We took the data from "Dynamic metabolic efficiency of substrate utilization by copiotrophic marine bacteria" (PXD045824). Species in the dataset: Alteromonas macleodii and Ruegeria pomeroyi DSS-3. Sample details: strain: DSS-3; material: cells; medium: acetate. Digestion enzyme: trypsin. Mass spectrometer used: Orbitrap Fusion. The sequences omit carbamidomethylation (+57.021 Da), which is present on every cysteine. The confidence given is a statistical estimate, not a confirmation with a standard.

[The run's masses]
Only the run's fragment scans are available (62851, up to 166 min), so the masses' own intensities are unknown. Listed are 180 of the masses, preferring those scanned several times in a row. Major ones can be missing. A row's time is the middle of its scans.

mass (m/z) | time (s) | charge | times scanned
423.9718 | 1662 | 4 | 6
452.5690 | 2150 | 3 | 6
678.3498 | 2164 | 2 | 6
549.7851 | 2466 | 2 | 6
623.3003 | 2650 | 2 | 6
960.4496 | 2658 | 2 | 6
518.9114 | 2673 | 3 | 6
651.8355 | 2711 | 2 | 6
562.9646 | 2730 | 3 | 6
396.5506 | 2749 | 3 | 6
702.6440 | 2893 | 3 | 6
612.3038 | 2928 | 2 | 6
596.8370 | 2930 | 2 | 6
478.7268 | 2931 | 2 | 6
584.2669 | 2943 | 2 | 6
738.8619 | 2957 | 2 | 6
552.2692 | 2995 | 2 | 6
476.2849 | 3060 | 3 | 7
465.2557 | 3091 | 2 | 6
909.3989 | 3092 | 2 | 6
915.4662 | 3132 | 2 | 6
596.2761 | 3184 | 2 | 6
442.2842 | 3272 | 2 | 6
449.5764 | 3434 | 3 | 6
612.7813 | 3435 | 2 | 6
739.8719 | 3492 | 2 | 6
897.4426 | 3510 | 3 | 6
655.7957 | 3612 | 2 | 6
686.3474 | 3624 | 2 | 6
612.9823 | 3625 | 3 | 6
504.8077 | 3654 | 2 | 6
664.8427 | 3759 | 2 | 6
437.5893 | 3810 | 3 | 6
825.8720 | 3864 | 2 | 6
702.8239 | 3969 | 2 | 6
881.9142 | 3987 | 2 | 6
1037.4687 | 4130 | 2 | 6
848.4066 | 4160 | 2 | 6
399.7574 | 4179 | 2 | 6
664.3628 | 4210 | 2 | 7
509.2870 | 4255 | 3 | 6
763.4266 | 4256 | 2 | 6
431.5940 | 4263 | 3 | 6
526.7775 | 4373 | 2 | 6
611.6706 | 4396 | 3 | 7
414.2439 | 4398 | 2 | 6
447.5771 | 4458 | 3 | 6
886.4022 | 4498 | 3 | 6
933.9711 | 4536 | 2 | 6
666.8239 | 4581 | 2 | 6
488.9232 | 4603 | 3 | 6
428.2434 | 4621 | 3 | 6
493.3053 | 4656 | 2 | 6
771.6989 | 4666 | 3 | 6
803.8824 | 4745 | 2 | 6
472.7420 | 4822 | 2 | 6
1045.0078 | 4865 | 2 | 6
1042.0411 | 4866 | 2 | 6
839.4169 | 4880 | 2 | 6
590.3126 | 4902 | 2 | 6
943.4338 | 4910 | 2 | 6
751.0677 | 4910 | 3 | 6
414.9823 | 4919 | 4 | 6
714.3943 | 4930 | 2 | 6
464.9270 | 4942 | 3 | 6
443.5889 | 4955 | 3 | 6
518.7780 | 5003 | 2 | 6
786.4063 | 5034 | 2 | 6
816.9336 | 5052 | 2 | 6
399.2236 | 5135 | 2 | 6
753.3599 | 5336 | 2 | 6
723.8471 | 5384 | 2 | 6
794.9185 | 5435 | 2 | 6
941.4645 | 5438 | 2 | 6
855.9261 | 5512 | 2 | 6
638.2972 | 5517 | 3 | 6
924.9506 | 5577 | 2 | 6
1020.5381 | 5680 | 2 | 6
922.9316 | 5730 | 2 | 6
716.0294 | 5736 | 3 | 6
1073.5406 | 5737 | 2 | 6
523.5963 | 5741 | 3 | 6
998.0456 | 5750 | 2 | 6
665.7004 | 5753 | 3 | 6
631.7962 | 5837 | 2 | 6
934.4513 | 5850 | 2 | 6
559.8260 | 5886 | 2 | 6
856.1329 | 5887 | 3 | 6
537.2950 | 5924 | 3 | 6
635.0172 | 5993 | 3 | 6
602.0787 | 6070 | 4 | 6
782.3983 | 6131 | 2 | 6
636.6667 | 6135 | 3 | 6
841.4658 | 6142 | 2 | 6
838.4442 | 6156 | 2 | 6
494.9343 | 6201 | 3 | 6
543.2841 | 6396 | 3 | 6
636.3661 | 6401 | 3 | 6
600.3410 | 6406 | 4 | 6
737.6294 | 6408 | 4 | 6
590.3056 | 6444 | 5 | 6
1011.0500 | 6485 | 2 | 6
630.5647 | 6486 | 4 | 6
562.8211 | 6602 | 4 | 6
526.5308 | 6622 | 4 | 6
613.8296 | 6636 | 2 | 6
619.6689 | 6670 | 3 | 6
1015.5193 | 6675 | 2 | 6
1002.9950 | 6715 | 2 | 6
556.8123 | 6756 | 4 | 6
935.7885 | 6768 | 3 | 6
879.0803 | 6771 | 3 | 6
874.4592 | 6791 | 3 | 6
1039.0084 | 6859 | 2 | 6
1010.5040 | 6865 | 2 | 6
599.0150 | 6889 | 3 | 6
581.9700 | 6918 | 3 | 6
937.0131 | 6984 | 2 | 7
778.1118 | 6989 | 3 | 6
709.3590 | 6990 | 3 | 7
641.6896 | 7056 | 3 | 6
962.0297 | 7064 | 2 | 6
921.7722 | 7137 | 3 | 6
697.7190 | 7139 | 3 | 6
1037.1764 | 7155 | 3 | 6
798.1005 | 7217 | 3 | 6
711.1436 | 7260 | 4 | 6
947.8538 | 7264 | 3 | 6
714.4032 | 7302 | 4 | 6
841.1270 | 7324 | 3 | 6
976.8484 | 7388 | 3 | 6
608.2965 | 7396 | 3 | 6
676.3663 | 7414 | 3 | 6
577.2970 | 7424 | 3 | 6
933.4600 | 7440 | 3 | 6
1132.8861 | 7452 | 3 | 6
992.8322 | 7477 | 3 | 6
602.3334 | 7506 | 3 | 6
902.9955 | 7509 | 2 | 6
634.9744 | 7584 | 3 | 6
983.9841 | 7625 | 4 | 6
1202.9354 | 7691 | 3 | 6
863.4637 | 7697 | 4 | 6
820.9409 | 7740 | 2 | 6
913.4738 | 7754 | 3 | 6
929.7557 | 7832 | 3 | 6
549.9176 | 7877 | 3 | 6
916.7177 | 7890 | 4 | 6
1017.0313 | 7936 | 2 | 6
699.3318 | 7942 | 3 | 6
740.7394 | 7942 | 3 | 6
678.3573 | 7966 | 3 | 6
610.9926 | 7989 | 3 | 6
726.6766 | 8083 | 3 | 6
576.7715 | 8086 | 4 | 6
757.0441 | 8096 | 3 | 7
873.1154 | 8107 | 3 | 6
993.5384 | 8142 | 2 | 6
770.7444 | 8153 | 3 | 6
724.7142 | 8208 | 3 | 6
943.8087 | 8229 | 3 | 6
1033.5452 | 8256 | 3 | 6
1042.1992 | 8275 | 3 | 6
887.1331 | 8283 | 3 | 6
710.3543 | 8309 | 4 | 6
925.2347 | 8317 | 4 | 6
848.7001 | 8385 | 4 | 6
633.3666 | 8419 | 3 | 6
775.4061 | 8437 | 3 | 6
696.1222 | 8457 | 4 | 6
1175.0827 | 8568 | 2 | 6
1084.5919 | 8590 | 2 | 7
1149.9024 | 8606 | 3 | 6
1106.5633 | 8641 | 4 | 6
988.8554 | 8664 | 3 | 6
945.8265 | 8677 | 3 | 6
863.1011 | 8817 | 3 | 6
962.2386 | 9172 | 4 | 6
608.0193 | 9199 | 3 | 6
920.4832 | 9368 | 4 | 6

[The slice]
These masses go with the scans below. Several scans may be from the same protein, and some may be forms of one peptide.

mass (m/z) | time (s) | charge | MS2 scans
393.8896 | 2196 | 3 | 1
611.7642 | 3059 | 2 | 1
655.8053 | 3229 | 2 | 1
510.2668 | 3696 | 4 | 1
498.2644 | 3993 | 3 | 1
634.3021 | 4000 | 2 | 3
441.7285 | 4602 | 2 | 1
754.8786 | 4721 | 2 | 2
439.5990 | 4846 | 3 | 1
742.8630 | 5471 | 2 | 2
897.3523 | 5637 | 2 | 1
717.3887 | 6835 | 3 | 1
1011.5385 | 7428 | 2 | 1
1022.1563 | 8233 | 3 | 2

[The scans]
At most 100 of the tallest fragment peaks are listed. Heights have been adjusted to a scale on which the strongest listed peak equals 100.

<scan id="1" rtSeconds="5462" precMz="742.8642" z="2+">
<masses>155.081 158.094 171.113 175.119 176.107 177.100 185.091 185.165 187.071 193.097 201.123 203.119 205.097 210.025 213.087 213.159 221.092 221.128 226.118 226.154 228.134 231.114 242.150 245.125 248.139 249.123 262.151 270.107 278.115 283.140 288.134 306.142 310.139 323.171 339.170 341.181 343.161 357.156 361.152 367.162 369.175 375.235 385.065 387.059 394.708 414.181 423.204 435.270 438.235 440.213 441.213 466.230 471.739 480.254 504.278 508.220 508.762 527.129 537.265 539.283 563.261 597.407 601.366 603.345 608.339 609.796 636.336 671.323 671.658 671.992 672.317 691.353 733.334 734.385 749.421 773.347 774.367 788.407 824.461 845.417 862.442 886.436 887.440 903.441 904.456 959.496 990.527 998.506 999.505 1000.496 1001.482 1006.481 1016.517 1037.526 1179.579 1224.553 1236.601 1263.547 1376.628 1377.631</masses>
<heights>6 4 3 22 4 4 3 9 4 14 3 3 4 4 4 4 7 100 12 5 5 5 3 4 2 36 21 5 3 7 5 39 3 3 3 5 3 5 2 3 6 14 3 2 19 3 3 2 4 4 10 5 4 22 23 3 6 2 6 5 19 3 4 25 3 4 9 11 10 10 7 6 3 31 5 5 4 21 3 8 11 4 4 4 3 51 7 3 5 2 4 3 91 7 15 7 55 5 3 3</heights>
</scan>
Candidates, best first:
1. TFGYGPQMVEISR	0.99
What each peak is: 221.128 [a2], 1016.517 [y9], 1236.601 [y11], 959.496 [y8], 306.142 [b3], 249.123 [b2], 734.385 [y6], 603.345 [y5], 504.278 [y4], 175.119 [y1], 480.254 [y8^2+], 262.151 [y2], 1179.579 [y10], 375.235 [y3], 193.097 [int. GY-CO], 226.118 [int. PQ], 862.442 [y7], 845.417 [y7-NH3], 283.140 [int. GPQ], 221.092 [int. GY], 155.081 [int. GP], 508.762 [y9^2+], 288.134 [b3-H2O], 357.156 [int. PQM], 231.114 [b2-H2O], 471.739 [y8-NH3^2+], 177.100 [int. FG-CO], 609.796 [y11-H2O^2+], 158.094 [y1-NH3], 205.097 [int. FG], 245.125 [y2-NH3], 278.115 [int. GYG], 508.220 [b5-H2O], 998.506 [y9-H2O], 414.181 [int. GPQM], 733.334 [b7-H2O], 201.123 [int. IS]
Another precursor seems to contribute: VLPPDGVAVINMDDPKGAEMR [z=3] - 213.159 [b2], 563.261 [y5], 691.353 [y6], 749.421 [b8], 788.407 [y7], 1263.547 [y11], 1376.628 [y12]

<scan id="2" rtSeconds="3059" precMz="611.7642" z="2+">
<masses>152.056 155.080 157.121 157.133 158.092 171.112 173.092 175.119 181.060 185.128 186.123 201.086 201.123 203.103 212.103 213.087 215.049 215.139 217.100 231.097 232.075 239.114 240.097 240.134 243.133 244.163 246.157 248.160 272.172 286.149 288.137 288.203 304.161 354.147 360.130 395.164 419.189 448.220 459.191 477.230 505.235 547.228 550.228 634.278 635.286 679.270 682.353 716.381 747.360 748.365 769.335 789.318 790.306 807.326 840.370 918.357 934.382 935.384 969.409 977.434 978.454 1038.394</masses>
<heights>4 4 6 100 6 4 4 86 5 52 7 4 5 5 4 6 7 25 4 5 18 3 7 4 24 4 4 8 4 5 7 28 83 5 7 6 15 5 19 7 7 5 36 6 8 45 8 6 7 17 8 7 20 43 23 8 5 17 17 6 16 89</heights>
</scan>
Candidates, best first: no confident match

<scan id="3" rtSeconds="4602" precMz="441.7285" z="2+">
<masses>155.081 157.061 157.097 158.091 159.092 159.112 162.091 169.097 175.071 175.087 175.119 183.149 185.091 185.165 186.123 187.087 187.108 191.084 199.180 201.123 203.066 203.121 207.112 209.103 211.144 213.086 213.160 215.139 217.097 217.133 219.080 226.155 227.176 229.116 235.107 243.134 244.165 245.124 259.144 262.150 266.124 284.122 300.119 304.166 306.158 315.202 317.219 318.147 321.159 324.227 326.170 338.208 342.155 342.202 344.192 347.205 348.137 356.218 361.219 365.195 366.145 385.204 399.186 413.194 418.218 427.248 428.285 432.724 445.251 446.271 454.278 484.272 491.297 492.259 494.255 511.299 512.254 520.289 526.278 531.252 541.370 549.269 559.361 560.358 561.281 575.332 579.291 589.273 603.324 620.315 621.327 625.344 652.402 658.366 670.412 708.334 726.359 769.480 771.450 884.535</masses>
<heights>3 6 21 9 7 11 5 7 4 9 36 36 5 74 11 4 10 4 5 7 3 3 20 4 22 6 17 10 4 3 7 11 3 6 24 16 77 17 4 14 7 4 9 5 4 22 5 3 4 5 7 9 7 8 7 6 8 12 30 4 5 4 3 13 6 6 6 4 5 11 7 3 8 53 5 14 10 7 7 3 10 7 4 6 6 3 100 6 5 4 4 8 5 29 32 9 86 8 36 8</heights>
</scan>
Candidates, best first:
1. GVFSMVSR	0.99
What each peak is: 579.291 [y5], 726.359 [y6], 492.259 [y4], 175.119 [y1], 361.219 [y3], 157.097 [b2], 245.124 [y2-NH3], 262.150 [y2], 158.091 [y1-NH3], 708.334 [b7], 348.137 [int. FSM-H2O], 344.192 [y3-NH3], 561.281 [y5-H2O], 366.145 [int. FSM], 304.166 [b3], 432.724 [p-H2O^2+], 318.147 [int. SMV]
Another precursor seems to contribute: LVELLAPK [z=2] - 213.160 [b2], 244.165 [y2], 315.202 [y3], 342.202 [b3], 428.285 [y4], 541.370 [y5], 670.412 [y6], 769.480 [y7]

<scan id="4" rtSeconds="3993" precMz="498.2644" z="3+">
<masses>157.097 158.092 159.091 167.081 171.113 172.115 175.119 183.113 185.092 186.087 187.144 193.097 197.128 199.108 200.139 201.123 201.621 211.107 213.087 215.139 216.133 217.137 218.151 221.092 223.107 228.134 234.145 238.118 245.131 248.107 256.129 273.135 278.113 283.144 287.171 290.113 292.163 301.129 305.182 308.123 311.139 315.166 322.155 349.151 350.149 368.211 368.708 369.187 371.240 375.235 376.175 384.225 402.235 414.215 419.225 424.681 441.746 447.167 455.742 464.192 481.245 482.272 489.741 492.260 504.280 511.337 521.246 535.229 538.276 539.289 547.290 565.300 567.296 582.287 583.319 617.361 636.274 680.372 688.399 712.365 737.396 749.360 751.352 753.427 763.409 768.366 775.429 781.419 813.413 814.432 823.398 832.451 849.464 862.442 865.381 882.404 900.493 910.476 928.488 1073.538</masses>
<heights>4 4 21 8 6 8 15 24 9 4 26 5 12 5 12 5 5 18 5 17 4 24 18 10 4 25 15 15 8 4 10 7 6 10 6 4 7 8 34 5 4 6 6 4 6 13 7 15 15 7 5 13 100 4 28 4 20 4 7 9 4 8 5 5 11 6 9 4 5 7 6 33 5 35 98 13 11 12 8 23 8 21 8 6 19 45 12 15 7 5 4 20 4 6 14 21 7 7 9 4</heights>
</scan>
Candidates, best first:
1. TLRPDPTFYPSAK	0.99
What each peak is: 402.235 [y4], 583.319 [b5], 305.182 [y3], 565.300 [y5], 187.144 [a2], 712.365 [y6], 763.409 [b7-H2O], 218.151 [y2], 215.139 [b2], 371.240 [b3], 781.419 [b7], 369.187 [int. RPD], 238.118 [int. PSA-H2O], 384.225 [y4-H2O], 200.139 [y2-H2O], 680.372 [b6], 197.128 [b2-H2O], 256.129 [int. PSA], 928.488 [b8], 482.272 [int. LRPD], 900.493 [a8], 292.163 [b5^2+], 455.742 [y8^2+], 813.413 [y7], 753.427 [a7], 287.171 [y3-H2O], 547.290 [y5-H2O], 201.621 [y4^2+], 492.260 [p-H2O^3+], 201.123 [y2-NH3], 1073.538 [b9-H2O]
Another precursor seems to contribute: MLIDNTMR [z=2] - 175.119 [y1], 245.131 [b2], 521.246 [y4], 636.274 [y5], 749.360 [y6], 862.442 [y7]

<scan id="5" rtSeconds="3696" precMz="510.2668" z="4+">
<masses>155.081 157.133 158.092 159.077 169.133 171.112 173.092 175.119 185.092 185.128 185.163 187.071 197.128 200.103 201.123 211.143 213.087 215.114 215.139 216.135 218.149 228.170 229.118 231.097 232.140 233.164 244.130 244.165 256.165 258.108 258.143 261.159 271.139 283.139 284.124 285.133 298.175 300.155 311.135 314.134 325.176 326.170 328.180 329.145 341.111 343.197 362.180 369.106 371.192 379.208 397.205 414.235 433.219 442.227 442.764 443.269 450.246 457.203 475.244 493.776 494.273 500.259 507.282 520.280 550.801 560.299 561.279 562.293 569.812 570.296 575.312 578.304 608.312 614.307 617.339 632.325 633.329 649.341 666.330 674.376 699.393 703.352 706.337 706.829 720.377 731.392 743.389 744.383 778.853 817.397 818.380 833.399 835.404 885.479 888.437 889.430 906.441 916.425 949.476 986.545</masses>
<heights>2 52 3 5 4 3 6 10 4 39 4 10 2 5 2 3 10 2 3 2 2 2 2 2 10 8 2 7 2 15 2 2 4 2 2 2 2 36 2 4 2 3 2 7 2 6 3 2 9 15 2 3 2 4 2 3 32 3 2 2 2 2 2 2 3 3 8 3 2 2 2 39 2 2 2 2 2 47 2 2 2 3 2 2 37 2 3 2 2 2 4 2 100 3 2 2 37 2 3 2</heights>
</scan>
Candidates, best first: no confident match

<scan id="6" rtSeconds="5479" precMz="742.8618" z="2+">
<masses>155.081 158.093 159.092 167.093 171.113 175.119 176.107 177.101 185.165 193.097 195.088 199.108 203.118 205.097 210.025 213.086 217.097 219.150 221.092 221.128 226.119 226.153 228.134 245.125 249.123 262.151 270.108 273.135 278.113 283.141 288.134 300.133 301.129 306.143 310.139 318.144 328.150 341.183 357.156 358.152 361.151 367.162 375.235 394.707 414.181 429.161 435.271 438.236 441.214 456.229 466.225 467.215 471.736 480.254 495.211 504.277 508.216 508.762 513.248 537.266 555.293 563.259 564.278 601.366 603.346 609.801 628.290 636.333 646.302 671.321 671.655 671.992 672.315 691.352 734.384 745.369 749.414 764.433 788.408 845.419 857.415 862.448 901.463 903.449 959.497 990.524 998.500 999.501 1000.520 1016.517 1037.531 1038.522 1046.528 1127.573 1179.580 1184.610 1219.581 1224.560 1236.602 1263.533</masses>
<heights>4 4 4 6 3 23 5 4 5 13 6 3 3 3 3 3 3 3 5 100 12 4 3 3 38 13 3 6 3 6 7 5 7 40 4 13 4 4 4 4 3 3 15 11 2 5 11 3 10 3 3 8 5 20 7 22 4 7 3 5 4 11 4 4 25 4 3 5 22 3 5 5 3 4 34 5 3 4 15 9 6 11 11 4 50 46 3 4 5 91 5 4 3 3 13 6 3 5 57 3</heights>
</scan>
The same precursor as scan 1 and at about the same time. Shared peaks include scan 1's y6, y7, y8, y8^2+, y9, y9^2+, y10 and y11.
Candidates, best first:
1. TFGYGPQMVEISR	0.99
What each peak is: 221.128 [a2], 1016.517 [y9], 1236.602 [y11], 959.497 [y8], 306.143 [b3], 249.123 [b2], 734.384 [y6], 603.346 [y5], 175.119 [y1], 504.277 [y4], 480.254 [y8^2+], 375.235 [y3], 193.097 [int. GY-CO], 262.151 [y2], 318.144 [int. YGP], 1179.580 [y10], 226.119 [int. PQ], 862.448 [y7], 845.419 [y7-NH3], 288.134 [b3-H2O], 508.762 [y9^2+], 283.141 [int. GPQ], 471.736 [y8-NH3^2+], 221.092 [int. GY], 357.156 [int. PQM], 999.501 [y9-H2O isotope], 158.093 [y1-NH3], 508.216 [b5-H2O], 177.101 [int. FG-CO], 155.081 [int. GP], 609.801 [y11-H2O^2+], 998.500 [y9-H2O], 205.097 [int. FG], 278.113 [int. GYG], 456.229 [int. PQMV], 1219.581 [y11-NH3], 245.125 [y2-NH3], 414.181 [int. GPQM]
Another precursor seems to contribute: VLPPDGVAVINMDDPKGAEMR [z=3] - 563.259 [y5], 691.352 [y6], 749.414 [b8], 788.408 [y7]

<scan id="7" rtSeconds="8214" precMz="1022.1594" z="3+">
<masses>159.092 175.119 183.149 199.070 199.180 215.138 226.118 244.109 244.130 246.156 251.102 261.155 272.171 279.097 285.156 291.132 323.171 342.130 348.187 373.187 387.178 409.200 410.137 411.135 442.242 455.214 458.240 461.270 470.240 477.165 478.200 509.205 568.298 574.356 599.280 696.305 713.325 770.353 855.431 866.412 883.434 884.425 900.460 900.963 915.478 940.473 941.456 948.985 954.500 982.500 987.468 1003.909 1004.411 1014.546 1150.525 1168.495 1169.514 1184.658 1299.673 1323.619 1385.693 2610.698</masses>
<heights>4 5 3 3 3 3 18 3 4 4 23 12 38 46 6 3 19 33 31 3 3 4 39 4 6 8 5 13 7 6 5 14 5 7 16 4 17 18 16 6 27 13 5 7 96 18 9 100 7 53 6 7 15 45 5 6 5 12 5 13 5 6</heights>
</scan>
Candidates, best first:
1. DYMVSSEWGLPPQFENGIVPEDLLSNK	0.90
What each peak is: 948.985 [y17^2+], 915.478 [y8], 279.097 [b2], 1014.546 [y9], 410.137 [b3], 342.130 [int. PED], 348.187 [y3], 251.102 [a2], 323.171 [int. PPQ], 940.473 [y17-NH3^2+], 226.118 [int. PQ], 713.325 [int. PPQFEN], 599.280 [int. PPQFE], 509.205 [b4], 461.270 [y4], 261.155 [y2], 1184.658 [y11], 455.214 [int. PEDL], 470.240 [int. PPQF], 574.356 [y5], 900.963 [y16^2+ isotope], 1168.495 [b10], 285.156 [int. NGI], 568.298 [int. PEDLL], 900.460 [y16^2+], 458.240 [y8^2+], 159.092 [Imm-W], 244.130 [y2-NH3], 373.187 [int. PQF], 244.109 [int. WG]

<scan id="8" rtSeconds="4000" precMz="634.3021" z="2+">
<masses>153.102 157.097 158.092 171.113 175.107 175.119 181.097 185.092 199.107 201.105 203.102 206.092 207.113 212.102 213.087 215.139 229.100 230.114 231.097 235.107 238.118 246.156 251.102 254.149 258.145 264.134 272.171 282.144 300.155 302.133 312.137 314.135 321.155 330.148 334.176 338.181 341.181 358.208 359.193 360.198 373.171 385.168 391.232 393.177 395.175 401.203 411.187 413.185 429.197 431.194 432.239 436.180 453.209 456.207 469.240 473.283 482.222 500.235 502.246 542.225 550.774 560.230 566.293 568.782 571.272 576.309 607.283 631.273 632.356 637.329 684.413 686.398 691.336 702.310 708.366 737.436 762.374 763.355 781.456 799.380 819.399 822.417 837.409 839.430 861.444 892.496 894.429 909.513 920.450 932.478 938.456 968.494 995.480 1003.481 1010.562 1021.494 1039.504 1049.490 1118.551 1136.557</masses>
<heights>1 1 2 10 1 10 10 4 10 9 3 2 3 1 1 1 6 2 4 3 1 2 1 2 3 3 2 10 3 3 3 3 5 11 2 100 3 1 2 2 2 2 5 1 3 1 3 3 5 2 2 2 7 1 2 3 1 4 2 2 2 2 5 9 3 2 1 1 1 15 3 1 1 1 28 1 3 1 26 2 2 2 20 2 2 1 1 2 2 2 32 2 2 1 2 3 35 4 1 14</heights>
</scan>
Candidates, best first:
1. MPTTEAAIDYR	0.99
What each peak is: 338.181 [y2], 1039.504 [y9], 938.456 [y8], 708.366 [y6], 837.409 [y7], 637.329 [y5], 1136.557 [y10], 330.148 [b3], 181.097 [int. PT-H2O], 171.113 [int. PT-CO], 175.119 [y1], 282.144 [int. PTT-H2O], 199.107 [int. PT], 568.782 [y10^2+], 201.105 [a2], 453.209 [y3], 229.100 [b2], 321.155 [y2-NH3], 566.293 [y4], 429.197 [int. PTTE], 185.092 [int. TT-H2O], 500.235 [int. PTTEA], 231.097 [int. TE], 300.155 [int. PTT], 203.102 [int. TT], 571.272 [int. PTTEAA], 1021.494 [y9-H2O], 413.185 [b4-H2O], 302.133 [int. TEA], 312.137 [b3-H2O], 158.092 [y1-NH3], 819.399 [y7-H2O], 542.225 [b5-H2O], 436.180 [y3-NH3], 920.450 [y8-H2O], 373.171 [int. TEAA], 431.194 [b4], 691.336 [y6-NH3], 175.107 [int. TT-CO], 702.310 [b7], 213.087 [int. TE-H2O], 631.273 [b6], 1118.551 [y10-H2O]
Another precursor seems to contribute: SFVAVADSGGVTR [z=2] - 235.107 [b2], 334.176 [b3], 576.309 [y6], 762.374 [y8], 861.444 [y9], 932.478 [y10]

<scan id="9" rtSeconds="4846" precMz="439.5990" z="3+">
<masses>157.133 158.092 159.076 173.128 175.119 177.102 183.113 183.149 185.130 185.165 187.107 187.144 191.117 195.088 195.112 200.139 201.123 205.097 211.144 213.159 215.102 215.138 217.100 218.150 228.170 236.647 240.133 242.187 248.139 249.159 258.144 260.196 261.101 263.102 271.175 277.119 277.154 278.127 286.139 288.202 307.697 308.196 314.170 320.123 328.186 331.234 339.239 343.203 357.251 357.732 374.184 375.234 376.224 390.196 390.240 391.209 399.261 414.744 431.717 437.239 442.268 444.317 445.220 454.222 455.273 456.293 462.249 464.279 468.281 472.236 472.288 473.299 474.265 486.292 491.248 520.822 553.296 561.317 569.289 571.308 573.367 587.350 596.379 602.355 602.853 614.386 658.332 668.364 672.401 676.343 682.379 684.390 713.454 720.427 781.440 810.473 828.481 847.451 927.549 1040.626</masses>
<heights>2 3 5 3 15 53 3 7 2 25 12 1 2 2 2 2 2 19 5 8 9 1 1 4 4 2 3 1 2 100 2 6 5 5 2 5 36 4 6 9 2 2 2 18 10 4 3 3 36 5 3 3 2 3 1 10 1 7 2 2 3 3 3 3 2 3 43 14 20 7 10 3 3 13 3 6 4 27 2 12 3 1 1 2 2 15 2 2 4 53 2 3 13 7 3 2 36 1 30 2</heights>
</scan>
Candidates, best first:
1. IYIVDVKEPLK	0.99
What each peak is: 249.159 [a2], 277.154 [b2], 357.251 [y3], 828.481 [y7], 927.549 [y8], 468.281 [y4-H2O], 614.386 [y5], 464.279 [y8^2+], 713.454 [y6], 486.292 [y4], 328.186 [int. IVD], 414.744 [y7^2+], 472.236 [int. DVKE], 520.822 [y9^2+], 260.196 [y2], 491.248 [int. YIVD], 442.268 [int. VDVK], 339.239 [y3-H2O], 314.170 [int. VDV], 602.853 [y10^2+ isotope], 602.355 [y10^2+], 307.697 [y5^2+], 810.473 [y7-H2O], 1040.626 [y9], 376.224 [int. YIV], 455.273 [y8-H2O^2+], 242.187 [y2-H2O], 596.379 [y5-H2O], 390.240 [b3]

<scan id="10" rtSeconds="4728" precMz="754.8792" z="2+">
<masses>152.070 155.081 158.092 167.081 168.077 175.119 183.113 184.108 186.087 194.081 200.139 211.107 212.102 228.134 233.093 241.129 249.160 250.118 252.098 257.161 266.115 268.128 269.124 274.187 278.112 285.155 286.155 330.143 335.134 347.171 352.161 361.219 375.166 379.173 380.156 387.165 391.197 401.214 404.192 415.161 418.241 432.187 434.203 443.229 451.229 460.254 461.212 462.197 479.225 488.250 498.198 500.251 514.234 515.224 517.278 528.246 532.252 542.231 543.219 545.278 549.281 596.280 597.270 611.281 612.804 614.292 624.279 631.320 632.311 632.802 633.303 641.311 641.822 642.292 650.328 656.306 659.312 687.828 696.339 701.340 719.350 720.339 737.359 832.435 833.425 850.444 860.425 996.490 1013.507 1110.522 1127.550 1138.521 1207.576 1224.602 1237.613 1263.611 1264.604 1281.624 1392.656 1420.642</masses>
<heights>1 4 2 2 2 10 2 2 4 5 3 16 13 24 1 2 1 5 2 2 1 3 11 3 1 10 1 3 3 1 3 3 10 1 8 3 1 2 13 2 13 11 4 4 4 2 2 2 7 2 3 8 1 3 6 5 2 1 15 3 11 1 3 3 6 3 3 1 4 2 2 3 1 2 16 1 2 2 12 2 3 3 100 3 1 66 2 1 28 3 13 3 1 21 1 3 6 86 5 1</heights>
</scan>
Candidates, best first:
1. VQGPNYISTMGSVR	0.99
What each peak is: 737.359 [y7], 1281.624 [y12], 850.444 [y8], 1013.507 [y9], 228.134 [b2], 1224.602 [y11], 650.328 [y6], 211.107 [b2-NH3], 418.241 [y4], 1127.550 [y10], 212.102 [int. PN], 696.339 [y13-H2O^2+], 269.124 [int. GPN], 432.187 [int. GPNY], 549.281 [y5], 175.119 [y1], 375.166 [int. PNY], 285.155 [b3], 479.225 [b5-NH3], 1264.604 [y12-NH3], 612.804 [y11^2+], 250.118 [int. NY-CO], 1392.656 [y13-NH3], 186.087 [int. QG], 155.081 [int. GP], 632.311 [y6-H2O], 641.311 [y12^2+], 361.219 [y3], 274.187 [y2], 719.350 [y7-H2O], 1263.611 [y12-H2O], 200.139 [a2], 832.435 [y8-H2O], 268.128 [b3-NH3], 1110.522 [y10-NH3], 720.339 [y7-NH3], 659.312 [b6], 633.303 [y6-NH3], 642.292 [b6-NH3], 158.092 [y1-NH3], 401.214 [y4-NH3], 532.252 [y5-NH3], 184.108 [int. PN-CO], 632.802 [y12-NH3^2+], 257.161 [a3], 488.250 [int. PNYI], 833.425 [y8-NH3], 1207.576 [y11-NH3], 278.112 [int. NY], 233.093 [int. TM], 391.197 [int. NYI], 631.320 [a6]

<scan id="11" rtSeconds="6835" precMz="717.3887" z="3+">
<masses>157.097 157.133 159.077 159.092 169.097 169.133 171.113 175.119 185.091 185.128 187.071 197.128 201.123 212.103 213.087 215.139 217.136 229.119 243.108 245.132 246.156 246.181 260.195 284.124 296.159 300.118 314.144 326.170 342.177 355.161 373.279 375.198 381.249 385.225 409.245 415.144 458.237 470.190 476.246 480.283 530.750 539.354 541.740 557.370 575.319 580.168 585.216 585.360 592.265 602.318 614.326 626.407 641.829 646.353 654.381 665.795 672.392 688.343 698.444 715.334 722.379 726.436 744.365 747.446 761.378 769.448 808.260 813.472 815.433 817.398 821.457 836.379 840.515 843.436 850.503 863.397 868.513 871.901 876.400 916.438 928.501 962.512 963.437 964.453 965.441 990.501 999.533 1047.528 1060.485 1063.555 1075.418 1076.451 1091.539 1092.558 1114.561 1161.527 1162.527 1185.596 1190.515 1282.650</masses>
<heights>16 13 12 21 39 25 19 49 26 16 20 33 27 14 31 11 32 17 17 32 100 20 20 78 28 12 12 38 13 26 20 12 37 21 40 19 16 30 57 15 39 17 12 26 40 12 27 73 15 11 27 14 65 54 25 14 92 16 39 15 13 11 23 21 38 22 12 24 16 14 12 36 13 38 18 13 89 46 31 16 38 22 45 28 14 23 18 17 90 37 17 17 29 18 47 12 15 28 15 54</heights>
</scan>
Candidates, best first:
1. KTITIDPVPADADDLPDLLK	0.99
What each peak is: 672.392 [b6], 868.513 [b8], 284.124 [int. PAD], 585.360 [y5], 641.829 [y12^2+], 1282.650 [y12], 1114.561 [y10], 698.444 [y6], 326.170 [int. IDP], 928.501 [y8], 470.190 [int. PADAD], 1185.596 [y11], 585.216 [int. PADADD], 355.161 [int. PADA], 557.370 [b5], 654.381 [b6-H2O], 813.472 [y7], 769.448 [b7], 385.225 [b7^2+], 260.195 [y2], 373.279 [y3], 850.503 [b8-H2O], 999.533 [y9], 539.354 [b5-H2O], 840.515 [a8]

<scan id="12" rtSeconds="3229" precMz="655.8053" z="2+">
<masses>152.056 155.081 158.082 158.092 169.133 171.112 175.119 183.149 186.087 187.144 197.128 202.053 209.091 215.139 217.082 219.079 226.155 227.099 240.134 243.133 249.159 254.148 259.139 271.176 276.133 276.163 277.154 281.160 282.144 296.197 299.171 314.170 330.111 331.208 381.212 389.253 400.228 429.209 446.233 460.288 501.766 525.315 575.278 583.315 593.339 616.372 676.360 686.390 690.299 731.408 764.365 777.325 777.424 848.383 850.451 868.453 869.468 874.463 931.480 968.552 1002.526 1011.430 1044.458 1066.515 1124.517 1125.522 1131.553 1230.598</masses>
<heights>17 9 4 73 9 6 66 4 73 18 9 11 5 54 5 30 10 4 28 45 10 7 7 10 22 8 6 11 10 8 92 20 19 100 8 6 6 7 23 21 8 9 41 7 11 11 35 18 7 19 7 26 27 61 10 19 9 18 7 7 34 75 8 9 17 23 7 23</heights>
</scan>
Candidates, best first:
1. NALYASDEDGVR via the M+1 peak	0.90
What each peak is: 331.208 [y3], 299.171 [b3], 1011.430 [y9], 186.087 [b2], 158.092 [a2], 175.119 [y1], 848.383 [y8], 575.278 [y5], 777.325 [y7], 446.233 [y4], 1125.522 [y10 isotope], 1124.517 [y10], 281.160 [b3-H2O], 282.144 [b3-NH3], 271.176 [a3], 249.159 [int. LY-CO], 690.299 [y6], 429.209 [y4-NH3], 277.154 [int. LY]
Another precursor seems to contribute: IEAM(+15.99)ATSEALTR [z=2] - 243.133 [b2], 314.170 [b3], 389.253 [y3], 460.288 [y4], 676.360 [y6], 1066.515 [y10]

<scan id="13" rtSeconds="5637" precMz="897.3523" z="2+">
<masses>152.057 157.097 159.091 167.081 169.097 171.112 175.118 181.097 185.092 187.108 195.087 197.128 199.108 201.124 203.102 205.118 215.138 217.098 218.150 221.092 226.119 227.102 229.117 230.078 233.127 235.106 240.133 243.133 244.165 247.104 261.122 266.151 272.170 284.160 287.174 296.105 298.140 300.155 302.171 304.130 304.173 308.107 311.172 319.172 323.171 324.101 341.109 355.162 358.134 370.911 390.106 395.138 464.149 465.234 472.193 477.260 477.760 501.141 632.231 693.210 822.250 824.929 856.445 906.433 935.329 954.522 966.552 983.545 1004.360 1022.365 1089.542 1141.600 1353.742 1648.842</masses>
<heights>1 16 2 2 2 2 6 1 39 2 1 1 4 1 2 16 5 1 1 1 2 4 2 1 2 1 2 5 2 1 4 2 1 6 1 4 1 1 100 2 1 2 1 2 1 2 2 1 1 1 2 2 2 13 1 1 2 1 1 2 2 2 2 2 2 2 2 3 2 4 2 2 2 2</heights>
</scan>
Candidates, best first:
1. LEGGDCSTDSFCYPSV	0.99
What each peak is: 302.171 [y3], 185.092 [int. PS], 205.118 [y2], 157.097 [int. PS-CO], 465.234 [y4], 284.160 [y3-H2O], 243.133 [b2], 215.138 [a2], 261.122 [int. YP], 296.105 [int. CY-CO], 1022.365 [b10], 167.081 [int. PS-H2O], 233.127 [int. YP-CO], 308.107 [int. FC], 390.106 [int. GGDC], 324.101 [int. CY], 395.138 [int. SFC], 1004.360 [b10-H2O], 187.108 [y2-H2O], 632.231 [b6], 300.155 [b3], 217.098 [int. SF-H2O], 235.106 [int. SF], 230.078 [int. GGD]

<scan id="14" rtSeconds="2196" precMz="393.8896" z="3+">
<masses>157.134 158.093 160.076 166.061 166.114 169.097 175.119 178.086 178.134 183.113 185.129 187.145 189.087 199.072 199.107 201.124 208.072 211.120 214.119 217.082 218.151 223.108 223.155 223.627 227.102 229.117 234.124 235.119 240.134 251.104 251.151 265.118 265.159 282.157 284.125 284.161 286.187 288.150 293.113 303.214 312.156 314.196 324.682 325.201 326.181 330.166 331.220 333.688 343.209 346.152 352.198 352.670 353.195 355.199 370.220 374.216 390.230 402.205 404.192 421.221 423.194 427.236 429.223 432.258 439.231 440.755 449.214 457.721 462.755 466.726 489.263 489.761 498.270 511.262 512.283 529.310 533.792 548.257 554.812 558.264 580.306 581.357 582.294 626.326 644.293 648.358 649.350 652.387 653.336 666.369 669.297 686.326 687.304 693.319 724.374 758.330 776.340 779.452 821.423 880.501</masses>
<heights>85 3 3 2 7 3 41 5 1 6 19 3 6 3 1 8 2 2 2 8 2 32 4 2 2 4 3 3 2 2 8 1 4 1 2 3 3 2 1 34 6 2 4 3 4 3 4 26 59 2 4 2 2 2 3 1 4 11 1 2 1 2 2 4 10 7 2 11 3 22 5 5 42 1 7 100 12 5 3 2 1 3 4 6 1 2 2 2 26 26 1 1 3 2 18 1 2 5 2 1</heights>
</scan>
Candidates, best first:
1. AIDTLHPEKR	0.90
What each peak is: 529.310 [y4], 157.134 [a2], 498.270 [y8^2+], 175.119 [y1], 303.214 [y2], 666.369 [y5], 333.688 [y5^2+], 185.129 [b2], 201.124 [int. ID-CO], 217.082 [int. DT], 251.151 [int. LH], 512.283 [y4-NH3], 440.755 [y7^2+], 189.087 [int. DT-CO], 312.156 [int. IDT-H2O], 489.761 [y8-H2O^2+ isotope], 779.452 [y6], 489.263 [y8-H2O^2+], 352.198 [int. TLH], 265.159 [y4^2+], 229.117 [int. ID], 223.155 [int. LH-CO], 390.230 [y6^2+], 432.258 [y3], 324.682 [y5-H2O^2+], 199.072 [int. DT-H2O], 554.812 [y9^2+], 286.187 [y2-NH3], 158.093 [y1-NH3], 235.119 [int. HP], 330.166 [int. IDT], 227.102 [int. PE], 355.199 [int. PEK], 648.358 [y5-H2O], 880.501 [y7], 199.107 [int. PE-CO]

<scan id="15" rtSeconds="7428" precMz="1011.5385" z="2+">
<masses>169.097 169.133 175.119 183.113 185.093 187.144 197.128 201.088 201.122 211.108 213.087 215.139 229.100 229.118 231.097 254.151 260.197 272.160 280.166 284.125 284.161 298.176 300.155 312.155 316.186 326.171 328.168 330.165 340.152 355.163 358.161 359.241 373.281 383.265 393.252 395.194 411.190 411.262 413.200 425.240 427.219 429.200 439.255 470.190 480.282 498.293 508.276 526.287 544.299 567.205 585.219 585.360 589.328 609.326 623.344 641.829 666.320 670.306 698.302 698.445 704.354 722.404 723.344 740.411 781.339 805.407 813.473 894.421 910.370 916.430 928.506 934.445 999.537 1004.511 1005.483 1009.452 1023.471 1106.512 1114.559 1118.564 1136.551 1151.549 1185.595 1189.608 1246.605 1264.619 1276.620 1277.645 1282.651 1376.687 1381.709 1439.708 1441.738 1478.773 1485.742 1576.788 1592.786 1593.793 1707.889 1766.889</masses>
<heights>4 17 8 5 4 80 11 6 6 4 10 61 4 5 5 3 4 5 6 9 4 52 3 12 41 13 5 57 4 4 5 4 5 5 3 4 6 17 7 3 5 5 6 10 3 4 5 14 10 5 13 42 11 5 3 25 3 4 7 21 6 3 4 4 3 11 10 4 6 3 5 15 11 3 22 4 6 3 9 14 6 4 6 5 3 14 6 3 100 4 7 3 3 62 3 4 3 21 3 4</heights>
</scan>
Compared with scan 11, the neutral mass is about 128.08 Da lighter. The peaks in common include that scan's y6, y7, y8, y9, y10, y11, y12 and y12^2+. Shifted by that mass: scan 11's b6 to 544.299 (b5 here).
Candidates, best first:
1. TITIDPVPADADDLPDLLK	0.99
What each peak is: 1282.651 [y12], 187.144 [a2], 1478.773 [y14], 215.139 [b2], 330.165 [int. TID], 298.176 [b3-H2O], 585.360 [y5], 316.186 [b3], 641.829 [y12^2+], 698.445 [y6], 1593.793 [y15], 411.262 [b4-H2O], 526.287 [b5-H2O], 326.171 [int. IDP], 585.219 [int. PADADD], 312.155 [int. DPV], 999.537 [y9], 197.128 [b2-H2O], 213.087 [int. DP], 470.190 [int. PADAD], 813.473 [y7], 544.299 [b5], 284.125 [int. PAD], 1114.559 [y10], 1381.709 [y13], 439.255 [int. LPDL], 1185.595 [y11], 928.506 [y8], 373.281 [y3], 427.219 [int. TIDP], 169.097 [int. PA], 260.197 [y2], 740.411 [b7], 1576.788 [y15-NH3], 185.093 [int. DP-CO], 355.163 [int. PADA], 722.404 [b7-H2O], 623.344 [b6-H2O], 425.240 [int. IDPV]
Another precursor seems to contribute: EVEAIGTNAHELPMVYSALAETDTELAR [z=3] - 175.119 [y1], 229.118 [b2], 358.161 [b3], 359.241 [y3], 429.200 [b4], 589.328 [y5], 704.354 [y6], 805.407 [y7], 934.445 [y8], 1005.483 [y9], 1118.564 [y10], 1189.608 [y11], 1264.619 [b12], 1439.708 [y13]

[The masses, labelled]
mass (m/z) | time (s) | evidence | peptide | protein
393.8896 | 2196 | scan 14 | AIDTLHPEKR | ccmF
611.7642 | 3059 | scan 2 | no label | -
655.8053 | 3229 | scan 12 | NALYASDEDGVR via the M+1 peak | ribB
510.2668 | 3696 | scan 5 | no label | -
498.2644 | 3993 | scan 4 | TLRPDPTFYPSAK | Methanethiol oxidase (Q5LSX1)
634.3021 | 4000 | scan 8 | MPTTEAAIDYR | ccmF
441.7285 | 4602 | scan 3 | GVFSMVSR | ccmF
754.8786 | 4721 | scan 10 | VQGPNYISTMGSVR | ccmF
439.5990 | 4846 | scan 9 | IYIVDVKEPLK | Methanethiol oxidase (Q5LSX1)
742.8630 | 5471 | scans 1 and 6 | TFGYGPQMVEISR | Methanethiol oxidase (Q5LSX1)
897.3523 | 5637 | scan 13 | LEGGDCSTDSFCYPSV | Methanethiol oxidase (Q5LSX1)
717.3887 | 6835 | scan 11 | KTITIDPVPADADDLPDLLK | Methanethiol oxidase (Q5LSX1)
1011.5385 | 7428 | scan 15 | TITIDPVPADADDLPDLLK | Methanethiol oxidase (Q5LSX1)
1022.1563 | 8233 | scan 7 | DYMVSSEWGLPPQFENGIVPEDLLSNK | Methanethiol oxidase (Q5LSX1)

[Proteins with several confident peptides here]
- Scans 1, 4, 6, 7, 9, 11, 13 and 15: 7 peptides of Methanethiol oxidase (SPO1643, Q5LSX1). These scans cover residues 2-14, 104-114, 198-224, 296-315, 379-391 and 451-466 of its 466 residues.
- Scans 3, 8, 10 and 14: 4 peptides of Cytochrome c-type biogenesis protein CcmF (ccmF, Q5LS88). These scans cover residues 340-347, 540-553, 560-569 and 576-586 of its 654 residues.